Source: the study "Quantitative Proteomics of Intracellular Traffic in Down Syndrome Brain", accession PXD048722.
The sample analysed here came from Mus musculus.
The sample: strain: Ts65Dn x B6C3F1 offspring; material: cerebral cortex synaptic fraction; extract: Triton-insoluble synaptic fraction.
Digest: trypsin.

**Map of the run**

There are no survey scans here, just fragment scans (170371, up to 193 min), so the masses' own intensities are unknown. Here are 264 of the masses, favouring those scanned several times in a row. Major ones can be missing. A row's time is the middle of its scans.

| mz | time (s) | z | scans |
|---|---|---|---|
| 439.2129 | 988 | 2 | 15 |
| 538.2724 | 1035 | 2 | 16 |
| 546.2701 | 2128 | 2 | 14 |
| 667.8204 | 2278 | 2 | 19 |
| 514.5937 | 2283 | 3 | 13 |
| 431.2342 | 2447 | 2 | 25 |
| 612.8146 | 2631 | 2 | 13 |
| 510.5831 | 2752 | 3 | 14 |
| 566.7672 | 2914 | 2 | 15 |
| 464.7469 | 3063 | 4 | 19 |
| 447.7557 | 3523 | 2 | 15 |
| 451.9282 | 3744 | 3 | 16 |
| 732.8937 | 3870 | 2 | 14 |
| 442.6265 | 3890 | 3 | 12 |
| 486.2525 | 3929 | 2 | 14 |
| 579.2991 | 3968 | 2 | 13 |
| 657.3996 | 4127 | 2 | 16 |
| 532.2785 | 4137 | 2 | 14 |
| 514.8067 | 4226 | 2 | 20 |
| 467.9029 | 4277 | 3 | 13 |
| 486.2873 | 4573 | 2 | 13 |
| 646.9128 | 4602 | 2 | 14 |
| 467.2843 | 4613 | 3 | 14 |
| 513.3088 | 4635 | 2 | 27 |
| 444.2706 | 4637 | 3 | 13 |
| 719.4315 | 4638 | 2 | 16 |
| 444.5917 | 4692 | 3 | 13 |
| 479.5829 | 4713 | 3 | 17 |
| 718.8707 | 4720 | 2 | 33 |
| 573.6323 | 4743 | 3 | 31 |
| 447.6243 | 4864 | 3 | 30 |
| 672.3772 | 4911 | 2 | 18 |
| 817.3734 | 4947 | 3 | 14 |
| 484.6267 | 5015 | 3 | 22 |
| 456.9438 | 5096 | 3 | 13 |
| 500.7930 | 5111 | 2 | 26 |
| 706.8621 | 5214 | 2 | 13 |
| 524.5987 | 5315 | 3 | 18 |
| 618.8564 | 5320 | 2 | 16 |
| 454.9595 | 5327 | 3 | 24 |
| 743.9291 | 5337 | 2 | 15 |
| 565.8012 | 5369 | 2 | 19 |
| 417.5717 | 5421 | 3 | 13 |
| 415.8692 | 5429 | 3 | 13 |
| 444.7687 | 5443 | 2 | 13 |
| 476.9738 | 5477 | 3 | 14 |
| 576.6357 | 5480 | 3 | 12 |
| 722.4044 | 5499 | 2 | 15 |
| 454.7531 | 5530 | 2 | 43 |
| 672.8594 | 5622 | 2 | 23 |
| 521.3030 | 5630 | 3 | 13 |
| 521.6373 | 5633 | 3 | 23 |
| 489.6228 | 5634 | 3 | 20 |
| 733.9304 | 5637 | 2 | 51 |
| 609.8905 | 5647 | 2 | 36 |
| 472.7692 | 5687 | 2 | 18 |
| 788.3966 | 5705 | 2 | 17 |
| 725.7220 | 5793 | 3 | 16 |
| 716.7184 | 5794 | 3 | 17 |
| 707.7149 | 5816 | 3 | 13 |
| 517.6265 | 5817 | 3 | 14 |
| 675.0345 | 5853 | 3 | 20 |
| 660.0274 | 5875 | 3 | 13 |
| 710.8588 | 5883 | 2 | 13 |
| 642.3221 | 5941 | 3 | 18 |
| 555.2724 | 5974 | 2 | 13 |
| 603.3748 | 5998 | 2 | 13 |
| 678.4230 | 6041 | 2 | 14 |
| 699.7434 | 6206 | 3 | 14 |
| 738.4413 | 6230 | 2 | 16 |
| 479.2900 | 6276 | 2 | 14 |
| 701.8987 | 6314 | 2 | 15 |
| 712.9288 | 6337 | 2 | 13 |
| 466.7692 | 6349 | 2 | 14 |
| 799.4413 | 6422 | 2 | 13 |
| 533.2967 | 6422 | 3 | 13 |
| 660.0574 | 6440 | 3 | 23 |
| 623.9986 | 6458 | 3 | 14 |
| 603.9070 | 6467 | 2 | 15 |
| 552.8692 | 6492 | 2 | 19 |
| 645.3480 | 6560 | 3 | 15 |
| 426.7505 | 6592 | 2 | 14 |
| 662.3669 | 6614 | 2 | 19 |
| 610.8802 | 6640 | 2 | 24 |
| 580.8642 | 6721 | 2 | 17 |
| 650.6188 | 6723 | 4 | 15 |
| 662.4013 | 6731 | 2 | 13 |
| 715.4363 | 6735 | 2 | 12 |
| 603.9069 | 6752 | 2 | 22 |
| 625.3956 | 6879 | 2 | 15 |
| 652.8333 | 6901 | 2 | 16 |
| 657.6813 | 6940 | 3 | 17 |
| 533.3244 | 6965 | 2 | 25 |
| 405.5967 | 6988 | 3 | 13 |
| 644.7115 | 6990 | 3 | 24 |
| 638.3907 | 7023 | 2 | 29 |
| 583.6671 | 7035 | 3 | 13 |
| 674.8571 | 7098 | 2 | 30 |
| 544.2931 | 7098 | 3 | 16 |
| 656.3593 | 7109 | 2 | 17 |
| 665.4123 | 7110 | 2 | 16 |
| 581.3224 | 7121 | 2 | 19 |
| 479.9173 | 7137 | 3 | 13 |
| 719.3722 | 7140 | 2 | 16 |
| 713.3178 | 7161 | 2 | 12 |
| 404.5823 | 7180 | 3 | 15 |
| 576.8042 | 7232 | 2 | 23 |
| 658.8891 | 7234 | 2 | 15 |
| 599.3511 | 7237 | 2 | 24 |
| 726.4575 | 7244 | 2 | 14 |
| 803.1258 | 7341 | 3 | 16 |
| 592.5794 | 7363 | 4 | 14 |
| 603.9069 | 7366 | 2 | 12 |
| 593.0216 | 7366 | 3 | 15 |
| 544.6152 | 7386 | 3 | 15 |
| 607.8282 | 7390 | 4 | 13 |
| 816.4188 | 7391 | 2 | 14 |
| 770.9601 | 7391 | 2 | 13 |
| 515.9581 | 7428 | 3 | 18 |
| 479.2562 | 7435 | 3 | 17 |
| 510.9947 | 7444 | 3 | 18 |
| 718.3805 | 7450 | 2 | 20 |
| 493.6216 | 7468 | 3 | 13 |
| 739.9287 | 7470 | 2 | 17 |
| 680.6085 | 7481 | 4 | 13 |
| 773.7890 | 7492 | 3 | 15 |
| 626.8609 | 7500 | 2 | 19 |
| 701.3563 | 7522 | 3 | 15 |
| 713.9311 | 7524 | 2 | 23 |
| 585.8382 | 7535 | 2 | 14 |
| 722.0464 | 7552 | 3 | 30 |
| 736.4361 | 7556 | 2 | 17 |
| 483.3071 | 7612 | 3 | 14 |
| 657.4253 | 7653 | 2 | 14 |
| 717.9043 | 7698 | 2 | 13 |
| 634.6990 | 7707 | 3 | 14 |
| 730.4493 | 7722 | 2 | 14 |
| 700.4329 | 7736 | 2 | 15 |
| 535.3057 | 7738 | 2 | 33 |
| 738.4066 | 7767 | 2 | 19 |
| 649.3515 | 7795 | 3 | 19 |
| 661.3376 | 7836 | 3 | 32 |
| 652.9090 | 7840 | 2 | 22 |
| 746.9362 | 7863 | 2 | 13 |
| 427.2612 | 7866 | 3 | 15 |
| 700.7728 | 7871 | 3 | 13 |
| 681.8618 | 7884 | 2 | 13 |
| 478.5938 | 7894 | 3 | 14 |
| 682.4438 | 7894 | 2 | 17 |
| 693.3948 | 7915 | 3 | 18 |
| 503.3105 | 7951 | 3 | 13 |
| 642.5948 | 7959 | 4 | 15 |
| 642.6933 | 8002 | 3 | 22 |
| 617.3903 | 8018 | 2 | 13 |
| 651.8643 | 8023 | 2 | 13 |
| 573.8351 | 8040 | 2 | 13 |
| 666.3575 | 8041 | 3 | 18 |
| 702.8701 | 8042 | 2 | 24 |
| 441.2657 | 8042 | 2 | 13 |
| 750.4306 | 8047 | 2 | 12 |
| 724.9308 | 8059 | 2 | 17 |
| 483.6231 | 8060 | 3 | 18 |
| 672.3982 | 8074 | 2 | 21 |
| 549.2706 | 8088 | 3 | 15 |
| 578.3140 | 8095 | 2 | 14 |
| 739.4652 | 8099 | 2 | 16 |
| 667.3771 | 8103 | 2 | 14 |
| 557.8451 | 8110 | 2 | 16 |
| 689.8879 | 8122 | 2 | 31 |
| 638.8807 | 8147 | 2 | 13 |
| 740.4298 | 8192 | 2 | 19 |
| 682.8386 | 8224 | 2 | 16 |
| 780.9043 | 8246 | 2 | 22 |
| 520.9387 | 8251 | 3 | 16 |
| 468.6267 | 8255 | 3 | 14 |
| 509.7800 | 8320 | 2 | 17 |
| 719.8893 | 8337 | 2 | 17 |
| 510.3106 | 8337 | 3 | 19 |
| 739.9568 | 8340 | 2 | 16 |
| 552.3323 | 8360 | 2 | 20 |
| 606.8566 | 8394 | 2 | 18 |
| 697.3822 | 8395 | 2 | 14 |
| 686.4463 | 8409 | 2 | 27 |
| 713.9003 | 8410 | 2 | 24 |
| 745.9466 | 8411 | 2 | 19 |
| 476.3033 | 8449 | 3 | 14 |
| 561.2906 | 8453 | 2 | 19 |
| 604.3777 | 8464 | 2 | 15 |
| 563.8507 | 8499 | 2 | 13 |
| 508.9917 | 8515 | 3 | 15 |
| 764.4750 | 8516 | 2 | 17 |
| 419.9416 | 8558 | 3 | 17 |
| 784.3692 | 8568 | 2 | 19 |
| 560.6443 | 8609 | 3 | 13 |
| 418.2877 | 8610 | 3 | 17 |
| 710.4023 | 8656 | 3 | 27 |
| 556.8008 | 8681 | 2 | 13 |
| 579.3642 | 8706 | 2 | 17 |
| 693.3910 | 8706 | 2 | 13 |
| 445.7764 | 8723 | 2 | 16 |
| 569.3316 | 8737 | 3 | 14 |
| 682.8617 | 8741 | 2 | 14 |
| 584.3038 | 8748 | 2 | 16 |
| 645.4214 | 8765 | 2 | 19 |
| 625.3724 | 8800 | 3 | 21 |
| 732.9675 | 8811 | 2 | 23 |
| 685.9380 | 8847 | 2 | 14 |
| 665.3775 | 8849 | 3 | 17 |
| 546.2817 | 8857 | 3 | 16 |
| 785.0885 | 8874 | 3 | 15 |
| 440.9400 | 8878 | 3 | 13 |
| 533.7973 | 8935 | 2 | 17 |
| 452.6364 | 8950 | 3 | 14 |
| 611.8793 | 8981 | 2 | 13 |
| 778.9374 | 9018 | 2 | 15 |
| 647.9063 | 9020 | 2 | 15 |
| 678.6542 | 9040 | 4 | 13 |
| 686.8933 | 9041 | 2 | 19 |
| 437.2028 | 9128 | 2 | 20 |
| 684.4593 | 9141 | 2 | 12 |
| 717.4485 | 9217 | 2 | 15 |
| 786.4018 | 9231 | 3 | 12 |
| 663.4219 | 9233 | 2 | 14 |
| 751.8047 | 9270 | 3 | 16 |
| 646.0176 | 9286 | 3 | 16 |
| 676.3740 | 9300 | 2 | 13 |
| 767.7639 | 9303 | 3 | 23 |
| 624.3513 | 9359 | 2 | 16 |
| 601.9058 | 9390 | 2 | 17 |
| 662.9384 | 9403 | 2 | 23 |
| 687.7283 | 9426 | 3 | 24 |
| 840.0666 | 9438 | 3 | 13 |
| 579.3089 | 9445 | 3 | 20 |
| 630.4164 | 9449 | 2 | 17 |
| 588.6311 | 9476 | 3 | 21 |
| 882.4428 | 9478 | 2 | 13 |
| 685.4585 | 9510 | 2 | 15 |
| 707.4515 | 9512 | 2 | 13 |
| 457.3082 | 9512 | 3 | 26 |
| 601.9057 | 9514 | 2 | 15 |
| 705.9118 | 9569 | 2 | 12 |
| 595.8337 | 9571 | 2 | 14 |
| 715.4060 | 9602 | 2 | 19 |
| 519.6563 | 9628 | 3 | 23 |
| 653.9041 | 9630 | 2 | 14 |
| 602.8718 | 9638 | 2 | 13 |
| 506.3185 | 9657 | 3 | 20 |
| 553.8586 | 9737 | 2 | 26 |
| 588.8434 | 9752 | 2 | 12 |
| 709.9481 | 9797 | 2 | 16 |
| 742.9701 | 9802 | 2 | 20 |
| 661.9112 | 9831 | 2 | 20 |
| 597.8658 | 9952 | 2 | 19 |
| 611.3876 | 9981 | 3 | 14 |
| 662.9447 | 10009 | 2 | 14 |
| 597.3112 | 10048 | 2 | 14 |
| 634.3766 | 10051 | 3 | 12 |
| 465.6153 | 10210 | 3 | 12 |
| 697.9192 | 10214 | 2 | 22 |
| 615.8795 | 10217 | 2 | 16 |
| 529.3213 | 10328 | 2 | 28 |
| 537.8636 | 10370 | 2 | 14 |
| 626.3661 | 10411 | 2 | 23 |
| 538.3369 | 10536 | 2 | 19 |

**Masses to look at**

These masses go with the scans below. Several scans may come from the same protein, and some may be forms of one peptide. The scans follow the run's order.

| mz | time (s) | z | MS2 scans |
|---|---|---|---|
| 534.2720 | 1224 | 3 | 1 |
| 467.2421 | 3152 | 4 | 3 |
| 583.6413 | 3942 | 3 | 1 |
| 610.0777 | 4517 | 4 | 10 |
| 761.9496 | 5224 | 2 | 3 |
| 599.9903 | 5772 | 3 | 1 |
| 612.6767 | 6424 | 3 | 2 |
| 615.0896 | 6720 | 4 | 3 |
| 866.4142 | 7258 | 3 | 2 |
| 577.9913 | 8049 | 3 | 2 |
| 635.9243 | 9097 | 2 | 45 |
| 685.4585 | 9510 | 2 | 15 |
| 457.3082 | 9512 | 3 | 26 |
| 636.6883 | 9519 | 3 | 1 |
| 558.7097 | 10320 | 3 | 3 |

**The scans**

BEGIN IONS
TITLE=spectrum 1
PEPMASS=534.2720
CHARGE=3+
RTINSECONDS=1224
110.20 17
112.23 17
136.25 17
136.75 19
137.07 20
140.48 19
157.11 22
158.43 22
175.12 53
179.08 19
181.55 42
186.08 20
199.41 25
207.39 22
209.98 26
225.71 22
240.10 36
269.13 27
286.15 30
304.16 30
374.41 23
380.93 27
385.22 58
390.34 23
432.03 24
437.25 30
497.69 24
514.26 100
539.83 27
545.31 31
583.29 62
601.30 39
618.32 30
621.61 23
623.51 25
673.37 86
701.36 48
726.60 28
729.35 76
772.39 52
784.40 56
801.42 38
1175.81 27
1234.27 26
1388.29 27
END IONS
Ion assignments:
ion	m/z
y1	175.12
y2	304.16
y4	545.31
y5	673.37
y6	801.42
b2	286.15
b3	385.22
b4	514.26
b5	601.30
b6	729.35
y1-H2O	157.11
y6-NH3	784.40
b2-NH3	269.13
b5-H2O	583.29
a6	701.36
Ranked matches:
* REVESQAQQQLER: 99%
Source protein: Voltage-dependent L-type calcium channel subunit beta-3 (Cacnb3, P54285)

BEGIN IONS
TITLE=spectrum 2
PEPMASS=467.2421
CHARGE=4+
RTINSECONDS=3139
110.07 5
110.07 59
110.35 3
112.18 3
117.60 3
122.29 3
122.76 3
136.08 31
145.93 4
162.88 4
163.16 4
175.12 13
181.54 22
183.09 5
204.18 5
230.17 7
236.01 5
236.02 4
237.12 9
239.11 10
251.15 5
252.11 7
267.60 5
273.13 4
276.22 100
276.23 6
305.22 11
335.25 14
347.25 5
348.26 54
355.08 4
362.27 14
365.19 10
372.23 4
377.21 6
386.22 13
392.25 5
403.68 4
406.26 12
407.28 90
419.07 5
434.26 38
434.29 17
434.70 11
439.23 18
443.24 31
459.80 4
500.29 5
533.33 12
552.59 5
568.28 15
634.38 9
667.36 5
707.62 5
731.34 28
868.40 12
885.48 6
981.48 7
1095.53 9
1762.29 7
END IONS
Ion assignments:
ion	m/z
y1	175.12
y3	439.23
y4	568.28
y5	731.34
y6	868.40
y6(2+)	434.70
y7	981.48
y8	1095.53
b1	434.26
b2	533.33
b3	634.38
b4(2+)	386.22
b5	885.48
b5(2+)	443.24
b4-H2O(2+)	377.21
a1	406.26
internal-TH	239.11
internal-IH	251.15
internal-HN	252.11
internal-HNI	365.19
imm H	110.07
imm Y	136.08
intact tag	305.22
Ranked matches:
* [TMTpro]-EVTHNIHYETYR: 99%
Source protein: Neuronal-specific septin-3 (Septin3, Q9Z1S5)

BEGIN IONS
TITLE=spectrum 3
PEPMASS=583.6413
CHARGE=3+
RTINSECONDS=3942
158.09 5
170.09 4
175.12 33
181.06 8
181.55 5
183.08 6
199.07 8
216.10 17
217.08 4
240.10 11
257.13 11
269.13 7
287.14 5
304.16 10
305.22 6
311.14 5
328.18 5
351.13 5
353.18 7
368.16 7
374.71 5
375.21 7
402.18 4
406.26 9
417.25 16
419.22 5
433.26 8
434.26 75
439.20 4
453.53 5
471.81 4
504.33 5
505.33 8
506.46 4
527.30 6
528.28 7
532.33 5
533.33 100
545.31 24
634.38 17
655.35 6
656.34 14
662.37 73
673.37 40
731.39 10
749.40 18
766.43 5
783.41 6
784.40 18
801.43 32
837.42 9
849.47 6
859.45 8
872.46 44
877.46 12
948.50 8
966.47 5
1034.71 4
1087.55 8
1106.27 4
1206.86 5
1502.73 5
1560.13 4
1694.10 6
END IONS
Relative to scan 1, the neutral mass is about 148.11 Da heavier. The peaks in common include scan 1's y1, y2, y4, y5 and y6. Moved by the same mass: that scan's b2 to 434.26 (b1 here), b3 to 533.33 (b2 here), b4 to 662.37 (b3 here), b5 to 749.40 (b4 here), b6 to 877.46 (b5 here).
Ion assignments:
ion	m/z
y1	175.12
y2	304.16
y3	417.25
y4	545.31
y5	673.37
y6	801.43
y7	872.46
y9	1087.55
b1	434.26
b2	533.33
b3	662.37
b4	749.40
b5	877.46
b6	948.50
y1-NH3	158.09
y2-NH3	287.14
y4-H2O	527.30
y4-NH3	528.28
y5-H2O	655.35
y5-NH3	656.34
y5-H2O(2+)	328.18
y6-H2O	783.41
y6-NH3	784.40
b4-H2O	731.39
b5-H2O	859.45
a1	406.26
a2	505.33
a3	634.38
a5	849.47
internal-ES-H2O	199.07
internal-SQ	216.10
internal-ES	217.08
internal-QQ	257.13
intact tag	305.22
Ranked matches:
* [TMTpro]-EVESQAQQQLER: 99%
Source protein: Voltage-dependent L-type calcium channel subunit beta-3 (Cacnb3, P54285)

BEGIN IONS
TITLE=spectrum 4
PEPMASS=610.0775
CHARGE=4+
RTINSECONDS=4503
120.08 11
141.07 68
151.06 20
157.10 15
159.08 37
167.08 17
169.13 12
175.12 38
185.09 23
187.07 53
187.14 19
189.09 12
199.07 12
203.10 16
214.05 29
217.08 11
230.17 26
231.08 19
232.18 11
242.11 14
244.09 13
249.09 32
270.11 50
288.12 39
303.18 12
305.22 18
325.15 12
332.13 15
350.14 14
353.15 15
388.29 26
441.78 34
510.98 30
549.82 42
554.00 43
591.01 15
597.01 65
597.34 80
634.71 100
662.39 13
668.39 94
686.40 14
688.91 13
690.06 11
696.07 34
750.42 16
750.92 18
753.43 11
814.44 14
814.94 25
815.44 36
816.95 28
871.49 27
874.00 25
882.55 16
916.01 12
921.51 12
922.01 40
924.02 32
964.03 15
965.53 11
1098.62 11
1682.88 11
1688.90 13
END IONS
Ion assignments:
ion	m/z
y1	175.12
y2	303.18
y4	882.55
y4(2+)	441.78
y6	1098.62
y6(2+)	549.82
y7(3+)	510.98
y8(3+)	554.00
y9(3+)	597.01
y10(3+)	634.71
y11(3+)	668.39
b2	187.07
b3	288.12
b3-H2O	270.11
a2	159.08
internal-DT-CO	189.09
internal-DT-H2O	199.07
internal-DT	217.08
internal-TM[Oxidation]-H2O	231.08
internal-TM[Oxidation]	249.09
internal-TM[Oxidation]T-H2O	332.13
internal-TM[Oxidation]T	350.14
imm F	120.08
intact tag	305.22
y9(3+) isotope	597.34
Ranked matches:
* ADTM[Oxidation]TLEEK[TMTpro]SEFK[TMTpro]QR: 99%
Source protein: Neuronal-specific septin-3 (Septin3, Q9Z1S5)

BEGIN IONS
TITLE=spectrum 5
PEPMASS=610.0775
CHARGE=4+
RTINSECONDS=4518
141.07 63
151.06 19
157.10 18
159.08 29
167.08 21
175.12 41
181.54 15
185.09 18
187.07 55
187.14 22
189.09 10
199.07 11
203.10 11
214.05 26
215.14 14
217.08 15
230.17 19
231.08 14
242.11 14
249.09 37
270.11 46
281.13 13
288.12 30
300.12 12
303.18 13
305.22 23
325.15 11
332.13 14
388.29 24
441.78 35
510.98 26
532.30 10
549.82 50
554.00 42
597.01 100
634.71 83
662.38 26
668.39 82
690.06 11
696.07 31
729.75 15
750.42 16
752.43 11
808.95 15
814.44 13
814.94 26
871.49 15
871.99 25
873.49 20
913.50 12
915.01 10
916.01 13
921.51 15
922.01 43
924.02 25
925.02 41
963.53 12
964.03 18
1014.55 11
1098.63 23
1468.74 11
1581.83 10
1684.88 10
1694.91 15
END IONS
Same precursor as scan 4 and at about the same time. The peaks in common include that scan's y4(2+), y6, y6(2+), y7(3+), y8(3+), y9(3+), y10(3+) and y11(3+).
Ion assignments:
ion	m/z
y1	175.12
y2	303.18
y4(2+)	441.78
y6	1098.63
y6(2+)	549.82
y7(3+)	510.98
y8(3+)	554.00
y9(3+)	597.01
y10(3+)	634.71
y11(3+)	668.39
b2	187.07
b3	288.12
b3-H2O	270.11
a2	159.08
internal-TL-CO	187.14
internal-DT-CO	189.09
internal-DT-H2O	199.07
internal-TL	215.14
internal-DT	217.08
internal-TM[Oxidation]-H2O	231.08
internal-TM[Oxidation]	249.09
intact tag	305.22
Ranked matches:
* ADTM[Oxidation]TLEEK[TMTpro]SEFK[TMTpro]QR: 99%
Source protein: Neuronal-specific septin-3 (Septin3, Q9Z1S5)

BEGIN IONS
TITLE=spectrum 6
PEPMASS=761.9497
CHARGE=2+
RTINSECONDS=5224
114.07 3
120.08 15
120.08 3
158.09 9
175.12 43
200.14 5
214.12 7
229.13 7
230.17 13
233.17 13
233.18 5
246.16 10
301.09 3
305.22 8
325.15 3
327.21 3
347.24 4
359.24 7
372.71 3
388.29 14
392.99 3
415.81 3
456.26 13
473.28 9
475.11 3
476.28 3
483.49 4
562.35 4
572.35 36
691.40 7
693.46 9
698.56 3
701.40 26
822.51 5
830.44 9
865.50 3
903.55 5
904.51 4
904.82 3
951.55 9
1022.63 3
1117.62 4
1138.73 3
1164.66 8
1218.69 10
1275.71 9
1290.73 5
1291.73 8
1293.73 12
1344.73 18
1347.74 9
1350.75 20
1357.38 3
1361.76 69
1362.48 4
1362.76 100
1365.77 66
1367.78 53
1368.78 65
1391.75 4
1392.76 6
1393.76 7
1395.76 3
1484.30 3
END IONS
Ion assignments:
ion	m/z
y1	175.12
y2	246.16
y3	359.24
y4	473.28
y5	572.35
y6	701.40
y7	830.44
b3	693.46
b4	822.51
b5	951.55
b5(2+)	476.28
b7	1164.66
y1-NH3	158.09
y2-NH3	229.13
y4-NH3	456.26
a2	233.17
internal-VNI	327.21
internal-K[TMTpro]EE	691.40
imm F	120.08
intact tag	305.22
Ranked matches:
* FLK[TMTpro]EEVNIAR: 99%
Source protein: Neuronal-specific septin-3 (Septin3, Q9Z1S5)

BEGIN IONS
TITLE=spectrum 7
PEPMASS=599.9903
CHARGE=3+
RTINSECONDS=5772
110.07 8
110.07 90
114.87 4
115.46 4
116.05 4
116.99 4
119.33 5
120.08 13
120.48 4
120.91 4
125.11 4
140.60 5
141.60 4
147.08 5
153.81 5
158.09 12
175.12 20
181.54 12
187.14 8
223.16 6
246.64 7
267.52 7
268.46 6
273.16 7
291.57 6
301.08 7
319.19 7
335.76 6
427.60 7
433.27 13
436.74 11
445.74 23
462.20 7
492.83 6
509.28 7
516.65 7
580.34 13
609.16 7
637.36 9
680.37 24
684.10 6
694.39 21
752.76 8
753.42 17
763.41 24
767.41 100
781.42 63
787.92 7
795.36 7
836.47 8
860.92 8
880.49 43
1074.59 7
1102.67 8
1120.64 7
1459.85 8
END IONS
Ion assignments:
ion	m/z
y1	175.12
y6	680.37
y7	767.41
y8	880.49
y9(2+)	509.28
b2	433.27
b3	580.34
b4	637.36
b5	694.39
b6	781.42
y1-NH3	158.09
b6-H2O	763.41
a6	753.42
imm H	110.07
imm F	120.08
Ranked matches:
* [TMTpro]-AGFGGSHISGYATLR: 99%
Source protein: Ras association (RalGDS/AF-6) and pleckstrin homology domains 1 (Raph1, F2Z3U3)

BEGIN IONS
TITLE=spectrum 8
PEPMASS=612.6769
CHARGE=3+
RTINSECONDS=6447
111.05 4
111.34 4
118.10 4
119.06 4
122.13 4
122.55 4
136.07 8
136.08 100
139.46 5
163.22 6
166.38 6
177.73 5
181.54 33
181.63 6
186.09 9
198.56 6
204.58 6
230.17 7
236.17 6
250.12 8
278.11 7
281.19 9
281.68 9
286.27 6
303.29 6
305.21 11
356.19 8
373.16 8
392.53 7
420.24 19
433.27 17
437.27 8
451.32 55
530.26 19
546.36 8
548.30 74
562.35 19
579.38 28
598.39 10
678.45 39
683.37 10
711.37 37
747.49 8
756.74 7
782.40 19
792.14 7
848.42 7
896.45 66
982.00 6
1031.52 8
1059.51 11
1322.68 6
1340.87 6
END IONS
Ion assignments:
ion	m/z
y1	451.32
y2	579.38
y3	678.45
b1	420.24
b2	548.30
b3	711.37
b4	782.40
b5	896.45
b6	1059.51
y2-NH3	562.35
y2-NH3(2+)	281.68
a3	683.37
a6	1031.52
internal-AN	186.09
internal-NY-CO	250.12
internal-NY	278.11
imm Y	136.08
intact tag	305.21
Ranked matches:
* [TMTpro]-DQYANYVVQK[TMTpro]: 99%
Source protein: Pumilio homolog 1 (Pum1, Q80U78) (or a close relative)

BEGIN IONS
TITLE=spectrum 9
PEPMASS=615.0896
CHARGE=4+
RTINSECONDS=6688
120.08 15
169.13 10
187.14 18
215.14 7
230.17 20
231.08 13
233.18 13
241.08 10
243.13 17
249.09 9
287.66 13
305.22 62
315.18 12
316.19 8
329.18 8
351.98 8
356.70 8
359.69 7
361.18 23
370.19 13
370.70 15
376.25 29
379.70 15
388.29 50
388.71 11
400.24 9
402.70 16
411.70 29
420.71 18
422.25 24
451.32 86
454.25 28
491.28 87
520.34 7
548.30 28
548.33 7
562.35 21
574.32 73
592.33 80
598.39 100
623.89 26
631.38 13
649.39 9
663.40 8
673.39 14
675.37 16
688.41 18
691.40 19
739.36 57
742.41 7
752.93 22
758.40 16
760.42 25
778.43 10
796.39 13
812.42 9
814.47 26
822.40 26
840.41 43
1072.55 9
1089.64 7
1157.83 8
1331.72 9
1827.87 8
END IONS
Ion assignments:
ion	m/z
y1	451.32
y2	598.39
y4	814.47
y5(2+)	623.89
y6(2+)	688.41
y7(2+)	752.93
b1	376.25
b2	491.28
b3	592.33
b4	739.36
b5	840.41
b3-H2O	574.32
b4-CH4SO	675.37
b5-H2O	822.40
a5	812.42
internal-TL-CO	187.14
internal-TL	215.14
internal-TM[Oxidation]-H2O	231.08
internal-LE	243.13
internal-TM[Oxidation]	249.09
internal-K[TMTpro]S	520.34
internal-EK[TMTpro]	562.35
internal-EK[TMTpro]S-H2O	631.38
internal-EK[TMTpro]S	649.39
internal-EEK[TMTpro]-H2O	673.39
internal-EEK[TMTpro]	691.40
internal-EEK[TMTpro]S	778.43
imm F	120.08
intact tag	305.22
Ranked matches:
* [TMTpro]-ADTM[Oxidation]TLEEK[TMTpro]SEFK[TMTpro]: 99%
Source protein: Neuronal-specific septin-3 (Septin3, Q9Z1S5)

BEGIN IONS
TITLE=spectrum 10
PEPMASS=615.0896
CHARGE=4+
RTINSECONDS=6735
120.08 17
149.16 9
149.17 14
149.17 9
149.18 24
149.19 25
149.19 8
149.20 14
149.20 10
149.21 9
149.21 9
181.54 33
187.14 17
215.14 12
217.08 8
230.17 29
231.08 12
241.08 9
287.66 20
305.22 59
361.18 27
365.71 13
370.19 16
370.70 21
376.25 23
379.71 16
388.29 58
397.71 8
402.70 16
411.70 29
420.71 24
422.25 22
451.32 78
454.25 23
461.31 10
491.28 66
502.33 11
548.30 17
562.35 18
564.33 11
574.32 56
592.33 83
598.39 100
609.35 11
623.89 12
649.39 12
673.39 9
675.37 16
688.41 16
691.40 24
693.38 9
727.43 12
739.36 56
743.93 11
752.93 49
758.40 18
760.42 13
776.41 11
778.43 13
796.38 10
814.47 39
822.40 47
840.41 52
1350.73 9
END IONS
The same precursor as scan 9. The peaks in common include that scan's b4, b5, y1, y2, y4, y5(2+), y6(2+) and y7(2+).
Ion assignments:
ion	m/z
y1	451.32
y2	598.39
y3	727.43
y4	814.47
y5(2+)	623.89
y6(2+)	688.41
y7(2+)	752.93
b1	376.25
b2	491.28
b3	592.33
b4	739.36
b5	840.41
y7-H2O(2+)	743.93
b3-H2O	574.32
b4-CH4SO	675.37
b5-CH4SO	776.41
b5-H2O	822.40
a3	564.33
internal-TL-CO	187.14
internal-TL	215.14
internal-DT	217.08
internal-EK[TMTpro]	562.35
internal-EK[TMTpro]S	649.39
internal-EEK[TMTpro]-H2O	673.39
internal-EEK[TMTpro]	691.40
internal-EEK[TMTpro]S	778.43
imm F	120.08
intact tag	305.22
Ranked matches:
* [TMTpro]-ADTM[Oxidation]TLEEK[TMTpro]SEFK[TMTpro]: 99%
Source protein: Neuronal-specific septin-3 (Septin3, Q9Z1S5)

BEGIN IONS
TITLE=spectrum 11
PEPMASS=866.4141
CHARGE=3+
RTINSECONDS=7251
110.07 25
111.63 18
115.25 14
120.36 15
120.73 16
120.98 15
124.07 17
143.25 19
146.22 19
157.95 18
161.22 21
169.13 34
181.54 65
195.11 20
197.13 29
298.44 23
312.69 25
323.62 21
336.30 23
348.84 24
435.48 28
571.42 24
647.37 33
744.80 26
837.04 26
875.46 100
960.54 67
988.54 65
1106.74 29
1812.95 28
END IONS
Ion assignments:
ion	m/z
b3	647.37
b6	875.46
b7	988.54
b15	1812.95
a7	960.54
imm H	110.07
Ranked matches:
* [TMTpro]-LNDNGGLPPVSVDTEESHDSNP: 60%
Source protein: Neuronal-specific septin-3 (Septin3, Q9Z1S5), if the peptide is right

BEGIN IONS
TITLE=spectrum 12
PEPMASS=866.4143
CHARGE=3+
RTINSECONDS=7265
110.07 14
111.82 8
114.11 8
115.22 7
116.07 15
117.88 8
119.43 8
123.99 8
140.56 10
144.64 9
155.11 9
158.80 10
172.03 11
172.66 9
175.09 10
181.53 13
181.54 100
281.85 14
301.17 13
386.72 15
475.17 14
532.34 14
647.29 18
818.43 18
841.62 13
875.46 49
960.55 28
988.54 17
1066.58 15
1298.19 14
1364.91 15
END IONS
Ion assignments:
ion	m/z
y1	116.07
b2	532.34
b5	818.43
b6	875.46
b7	988.54
a7	960.55
internal-DTEE	475.17
imm H	110.07
Ranked matches:
* [TMTpro]-LNDNGGLPPVSVDTEESHDSNP: 60%
Source protein: Neuronal-specific septin-3 (Septin3, Q9Z1S5), if the peptide is right

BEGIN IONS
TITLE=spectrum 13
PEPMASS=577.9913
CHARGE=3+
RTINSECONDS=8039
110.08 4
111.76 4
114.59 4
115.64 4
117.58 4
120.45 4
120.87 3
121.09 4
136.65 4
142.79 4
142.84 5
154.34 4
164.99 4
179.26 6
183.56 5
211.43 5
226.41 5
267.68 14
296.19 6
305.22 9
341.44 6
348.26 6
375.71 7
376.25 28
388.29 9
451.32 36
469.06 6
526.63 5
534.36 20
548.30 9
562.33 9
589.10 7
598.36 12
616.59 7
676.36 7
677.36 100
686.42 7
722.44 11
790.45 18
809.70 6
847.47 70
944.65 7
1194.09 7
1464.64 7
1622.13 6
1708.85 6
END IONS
Ion assignments:
ion	m/z
y1	451.32
y2	598.36
b1	376.25
b2	562.33
b3	677.36
b4	790.45
b5	847.47
y2-CH4SO	534.36
y4-CH4SO	722.44
a1	348.26
intact tag	305.22
Ranked matches:
* [TMTpro]-AWDIGVSTM[Oxidation]K[TMTpro]: 99%
Source protein: Peptidyl-prolyl cis-trans isomerase FKBP5 (Fkbp5, Q64378)

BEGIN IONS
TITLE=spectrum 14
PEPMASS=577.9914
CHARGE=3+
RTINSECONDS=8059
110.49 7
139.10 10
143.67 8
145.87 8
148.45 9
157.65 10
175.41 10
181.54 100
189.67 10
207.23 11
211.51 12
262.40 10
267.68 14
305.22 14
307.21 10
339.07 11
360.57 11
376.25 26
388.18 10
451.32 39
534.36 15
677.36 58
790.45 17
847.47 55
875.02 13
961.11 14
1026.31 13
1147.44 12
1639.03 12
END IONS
The same precursor as scan 13 and at about the same time. Recurring here: scan 13's b1, b3, b4, b5 and y1.
Ion assignments:
ion	m/z
y1	451.32
b1	376.25
b3	677.36
b4	790.45
b5	847.47
y2-CH4SO	534.36
intact tag	305.22
Ranked matches:
* [TMTpro]-AWDIGVSTM[Oxidation]K[TMTpro]: 99%
Source protein: Peptidyl-prolyl cis-trans isomerase FKBP5 (Fkbp5, Q64378)

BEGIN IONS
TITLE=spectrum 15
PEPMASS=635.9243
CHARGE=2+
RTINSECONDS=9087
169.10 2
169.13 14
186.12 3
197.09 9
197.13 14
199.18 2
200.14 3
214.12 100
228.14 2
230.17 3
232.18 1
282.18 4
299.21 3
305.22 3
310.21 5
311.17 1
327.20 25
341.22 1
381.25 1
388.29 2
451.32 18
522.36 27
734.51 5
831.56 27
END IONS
Ion assignments:
ion	m/z
y1	451.32
y2	522.36
y4	734.51
y5	831.56
b2	214.12
b3	327.20
b2-NH3	197.09
a2	186.12
a3	299.21
internal-PV-CO	169.13
internal-PV	197.13
internal-NI-CO	200.14
internal-NI	228.14
internal-IPV	310.21
internal-NII	341.22
internal-PVIA	381.25
intact tag	305.22
Ranked matches:
* VNIIPVIAK[TMTpro]: 99%
Source protein: Neuronal-specific septin-3 (Septin3, Q9Z1S5) (or a close relative)

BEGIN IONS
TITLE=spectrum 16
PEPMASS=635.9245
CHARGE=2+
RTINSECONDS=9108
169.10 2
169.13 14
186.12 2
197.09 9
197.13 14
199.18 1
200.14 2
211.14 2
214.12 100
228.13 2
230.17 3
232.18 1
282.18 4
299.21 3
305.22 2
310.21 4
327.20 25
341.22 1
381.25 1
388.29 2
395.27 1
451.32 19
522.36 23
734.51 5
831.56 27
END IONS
Same precursor as scan 15 and at about the same time. Recurring here: that scan's b2, b3, y1, y2, y4 and y5.
Ion assignments:
ion	m/z
y1	451.32
y2	522.36
y4	734.51
y5	831.56
b2	214.12
b3	327.20
b2-NH3	197.09
a2	186.12
a3	299.21
internal-PV-CO	169.13
internal-PV	197.13
internal-NI-CO	200.14
internal-IP	211.14
internal-NI	228.13
internal-IPV	310.21
internal-NII	341.22
internal-PVIA	381.25
intact tag	305.22
Ranked matches:
* VNIIPVIAK[TMTpro]: 99%
Source protein: Neuronal-specific septin-3 (Septin3, Q9Z1S5) (or a close relative)

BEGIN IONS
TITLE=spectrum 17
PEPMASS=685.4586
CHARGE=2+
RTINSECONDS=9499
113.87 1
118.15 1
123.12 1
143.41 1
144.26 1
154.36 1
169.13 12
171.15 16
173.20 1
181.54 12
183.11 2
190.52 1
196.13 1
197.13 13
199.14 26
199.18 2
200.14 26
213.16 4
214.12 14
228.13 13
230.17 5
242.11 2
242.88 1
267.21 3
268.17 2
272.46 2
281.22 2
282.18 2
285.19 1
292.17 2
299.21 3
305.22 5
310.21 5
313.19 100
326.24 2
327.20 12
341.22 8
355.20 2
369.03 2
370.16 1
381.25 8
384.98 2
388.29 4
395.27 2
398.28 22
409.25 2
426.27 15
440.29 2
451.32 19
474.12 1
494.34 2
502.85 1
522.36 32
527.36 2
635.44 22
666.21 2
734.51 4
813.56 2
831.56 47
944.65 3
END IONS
Against scan 16, this peptide measures about 99.07 Da heavier. Recurring here: that scan's y1, y2, y4 and y5. Moved by the same mass: scan 16's b2 to 313.19 (b3 here), b3 to 426.27 (b4 here).
Ion assignments:
ion	m/z
y1	451.32
y2	522.36
y3	635.44
y4	734.51
y5	831.56
y6	944.65
b2	199.14
b3	313.19
b4	426.27
b4-NH3	409.25
a2	171.15
a3	285.19
a4	398.28
internal-PV-CO	169.13
internal-PV	197.13
internal-NI-CO	200.14
internal-VI	213.16
internal-VN	214.12
internal-NI	228.13
internal-IPV	310.21
internal-VNI	327.20
internal-NII	341.22
internal-PVIA	381.25
internal-VNII	440.29
intact tag	305.22
Ranked matches:
* VVNIIPVIAK[TMTpro]: 99%
Source protein: Neuronal-specific septin-3 (Septin3, Q9Z1S5)

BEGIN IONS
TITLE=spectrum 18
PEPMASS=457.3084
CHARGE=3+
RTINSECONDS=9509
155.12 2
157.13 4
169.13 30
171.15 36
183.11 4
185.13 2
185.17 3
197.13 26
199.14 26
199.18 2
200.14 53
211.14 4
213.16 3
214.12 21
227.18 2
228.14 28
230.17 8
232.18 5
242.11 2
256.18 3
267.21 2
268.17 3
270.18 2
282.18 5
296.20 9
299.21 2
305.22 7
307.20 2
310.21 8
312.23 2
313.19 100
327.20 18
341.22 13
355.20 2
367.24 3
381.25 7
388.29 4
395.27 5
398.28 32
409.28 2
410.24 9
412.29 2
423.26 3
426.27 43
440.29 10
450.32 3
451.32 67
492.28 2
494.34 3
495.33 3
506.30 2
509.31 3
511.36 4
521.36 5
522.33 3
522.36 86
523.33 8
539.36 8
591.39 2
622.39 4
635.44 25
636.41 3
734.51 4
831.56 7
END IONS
Same neutral mass as scan 17, in a different charge state and at about the same time. Recurring here: that scan's b2, b3, b4, y1, y2, y3, y4 and y5.
Ion assignments:
ion	m/z
y1	451.32
y2	522.36
y3	635.44
y4	734.51
y5	831.56
b2	199.14
b3	313.19
b4	426.27
b5	539.36
b6	636.41
b5-NH3	522.33
a2	171.15
a4	398.28
a5	511.36
internal-IA-CO	157.13
internal-PV-CO	169.13
internal-IA	185.13
internal-VI-CO	185.17
internal-PV	197.13
internal-II-CO	199.18
internal-NI-CO	200.14
internal-IP	211.14
internal-VI	213.16
internal-VN	214.12
internal-II	227.18
internal-NI	228.14
internal-IPV	310.21
internal-VNI	327.20
internal-NII	341.22
internal-PVIA	381.25
internal-VNII	440.29
intact tag	305.22
Ranked matches:
* VVNIIPVIAK[TMTpro]: 99%
Source protein: Neuronal-specific septin-3 (Septin3, Q9Z1S5)

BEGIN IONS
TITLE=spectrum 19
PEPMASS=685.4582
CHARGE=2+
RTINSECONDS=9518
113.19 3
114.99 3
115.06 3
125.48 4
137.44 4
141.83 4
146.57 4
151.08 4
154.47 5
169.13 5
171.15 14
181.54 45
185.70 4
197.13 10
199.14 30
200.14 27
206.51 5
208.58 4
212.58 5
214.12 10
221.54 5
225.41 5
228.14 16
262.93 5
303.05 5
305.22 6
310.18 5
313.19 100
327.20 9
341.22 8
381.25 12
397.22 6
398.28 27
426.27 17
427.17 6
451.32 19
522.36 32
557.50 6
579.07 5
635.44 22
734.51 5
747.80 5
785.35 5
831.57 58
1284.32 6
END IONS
Same precursor as scan 17 and at about the same time. Recurring here: scan 17's b2, b3, b4, y1, y2, y3, y4 and y5.
Ion assignments:
ion	m/z
y1	451.32
y2	522.36
y3	635.44
y4	734.51
y5	831.57
b2	199.14
b3	313.19
b4	426.27
a2	171.15
a4	398.28
internal-PV-CO	169.13
internal-PV	197.13
internal-NI-CO	200.14
internal-VN	214.12
internal-NI	228.14
internal-VNI	327.20
internal-NII	341.22
internal-PVIA	381.25
intact tag	305.22
Ranked matches:
* VVNIIPVIAK[TMTpro]: 99%
Source protein: Neuronal-specific septin-3 (Septin3, Q9Z1S5)

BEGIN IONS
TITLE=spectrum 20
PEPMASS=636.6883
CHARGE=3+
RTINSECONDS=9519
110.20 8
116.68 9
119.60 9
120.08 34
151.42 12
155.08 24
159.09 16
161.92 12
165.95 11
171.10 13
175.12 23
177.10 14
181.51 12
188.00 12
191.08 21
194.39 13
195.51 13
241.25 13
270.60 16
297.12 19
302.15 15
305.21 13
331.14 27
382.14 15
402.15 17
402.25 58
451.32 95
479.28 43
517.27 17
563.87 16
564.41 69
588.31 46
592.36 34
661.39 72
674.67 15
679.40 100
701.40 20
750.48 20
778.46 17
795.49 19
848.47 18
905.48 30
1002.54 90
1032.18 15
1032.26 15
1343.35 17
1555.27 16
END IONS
Ion assignments:
ion	m/z
y1	175.12
y3	402.25
y4	517.27
y5	588.31
y6	701.40
y7	848.47
y8	905.48
y9	1002.54
b2	479.28
b3	592.36
b4	679.40
b5	778.46
b4-H2O	661.39
internal-PG	155.08
internal-PGF	302.15
imm F	120.08
intact tag	305.21
Ranked matches:
* [TMTpro]-SSLSVQPGFLADLNR: 99%
Source protein: Ras association (RalGDS/AF-6) and pleckstrin homology domains 1 (Raph1, F2Z3U3)

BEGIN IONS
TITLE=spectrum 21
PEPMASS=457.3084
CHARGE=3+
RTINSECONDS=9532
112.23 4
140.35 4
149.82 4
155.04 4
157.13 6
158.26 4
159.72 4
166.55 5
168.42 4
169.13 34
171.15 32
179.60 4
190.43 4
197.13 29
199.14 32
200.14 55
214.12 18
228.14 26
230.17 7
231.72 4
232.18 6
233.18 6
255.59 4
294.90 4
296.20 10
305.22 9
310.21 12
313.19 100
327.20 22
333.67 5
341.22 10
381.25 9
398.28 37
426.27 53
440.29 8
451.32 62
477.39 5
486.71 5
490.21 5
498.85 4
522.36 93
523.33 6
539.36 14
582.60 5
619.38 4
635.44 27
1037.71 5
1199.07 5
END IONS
Same precursor as scan 18 and at about the same time. Shared peaks include that scan's b2, b3, b4, b5, y1, y2 and y3.
Ion assignments:
ion	m/z
y1	451.32
y2	522.36
y3	635.44
b2	199.14
b3	313.19
b4	426.27
b5	539.36
b6-NH3	619.38
a2	171.15
a4	398.28
internal-PV-CO	169.13
internal-PV	197.13
internal-NI-CO	200.14
internal-VN	214.12
internal-NI	228.14
internal-IPV	310.21
internal-VNI	327.20
internal-NII	341.22
internal-PVIA	381.25
internal-VNII	440.29
intact tag	305.22
Ranked matches:
* VVNIIPVIAK[TMTpro]: 99%
Source protein: Neuronal-specific septin-3 (Septin3, Q9Z1S5)

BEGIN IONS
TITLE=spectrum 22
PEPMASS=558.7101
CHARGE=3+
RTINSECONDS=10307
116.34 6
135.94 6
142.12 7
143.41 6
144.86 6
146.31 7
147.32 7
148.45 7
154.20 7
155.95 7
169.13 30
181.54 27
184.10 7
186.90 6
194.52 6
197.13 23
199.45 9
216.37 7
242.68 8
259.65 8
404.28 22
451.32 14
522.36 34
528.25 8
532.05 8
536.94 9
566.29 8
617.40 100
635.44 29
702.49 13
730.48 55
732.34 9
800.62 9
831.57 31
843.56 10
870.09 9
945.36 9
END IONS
Against scan 18, this peptide measures about 304.21 Da heavier. The peaks in common include scan 18's y1, y2, y3 and y5. Shifted by that mass: that scan's b3 to 617.40, b4 to 730.48, b5 to 843.56.
Ion assignments:
ion	m/z
y1	451.32
y2	522.36
y3	635.44
y5	831.57
b1	404.28
b3	617.40
b4	730.48
b5	843.56
a4	702.49
internal-PV-CO	169.13
internal-PV	197.13
Ranked matches:
* [TMTpro]-VVNIIPVIAK[TMTpro]: 99%
Source protein: Neuronal-specific septin-3 (Septin3, Q9Z1S5)

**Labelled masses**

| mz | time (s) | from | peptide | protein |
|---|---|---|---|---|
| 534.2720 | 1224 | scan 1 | REVESQAQQQLER | Cacnb3 |
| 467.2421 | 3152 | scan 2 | [TMTpro]-EVTHNIHYETYR | Septin3 |
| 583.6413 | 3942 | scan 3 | [TMTpro]-EVESQAQQQLER | Cacnb3 |
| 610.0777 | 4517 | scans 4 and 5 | ADTM[Oxidation]TLEEK[TMTpro]SEFK[TMTpro]QR | Septin3 |
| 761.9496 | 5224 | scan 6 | FLK[TMTpro]EEVNIAR | Septin3 |
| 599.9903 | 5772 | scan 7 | [TMTpro]-AGFGGSHISGYATLR | Raph1 |
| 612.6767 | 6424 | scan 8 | [TMTpro]-DQYANYVVQK[TMTpro] | Pum1 (or a close relative) |
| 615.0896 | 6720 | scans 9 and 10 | [TMTpro]-ADTM[Oxidation]TLEEK[TMTpro]SEFK[TMTpro] | Septin3 |
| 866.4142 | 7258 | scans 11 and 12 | [TMTpro]-LNDNGGLPPVSVDTEESHDSNP (uncertain) | Septin3, if the peptide is right |
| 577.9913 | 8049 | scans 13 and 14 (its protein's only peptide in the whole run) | [TMTpro]-AWDIGVSTM[Oxidation]K[TMTpro] | Fkbp5 (rests on one peptide) |
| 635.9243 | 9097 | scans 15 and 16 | VNIIPVIAK[TMTpro] | Septin3 (or a close relative) |
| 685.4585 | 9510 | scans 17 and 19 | VVNIIPVIAK[TMTpro] | Septin3 |
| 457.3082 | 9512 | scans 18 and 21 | VVNIIPVIAK[TMTpro] | Septin3 |
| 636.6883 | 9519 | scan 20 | [TMTpro]-SSLSVQPGFLADLNR | Raph1 |
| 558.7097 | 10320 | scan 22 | [TMTpro]-VVNIIPVIAK[TMTpro] | Septin3 |

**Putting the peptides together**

- Scans 1 and 3: 2 peptides of Voltage-dependent L-type calcium channel subunit beta-3 (Cacnb3, P54285). These scans cover residues 42-54 of its 484 residues.
- Scans 2, 4, 5, 6, 9, 10, 15, 16, 17, 18, 19, 21 and 22: 6 peptides of Neuronal-specific septin-3 (Septin3, Q9Z1S5). These scans cover residues 153-162, 199-223 and 314-325 of its 350 residues. 1 of the peptides could also come from a close relative. Scans 11 and 12 may belong here too.
- Scans 7 and 20: 2 peptides of Ras association (RalGDS/AF-6) and pleckstrin homology domains 1 (Raph1, F2Z3U3). These scans cover residues 1172-1186 and 1232-1246 of its 1266 residues.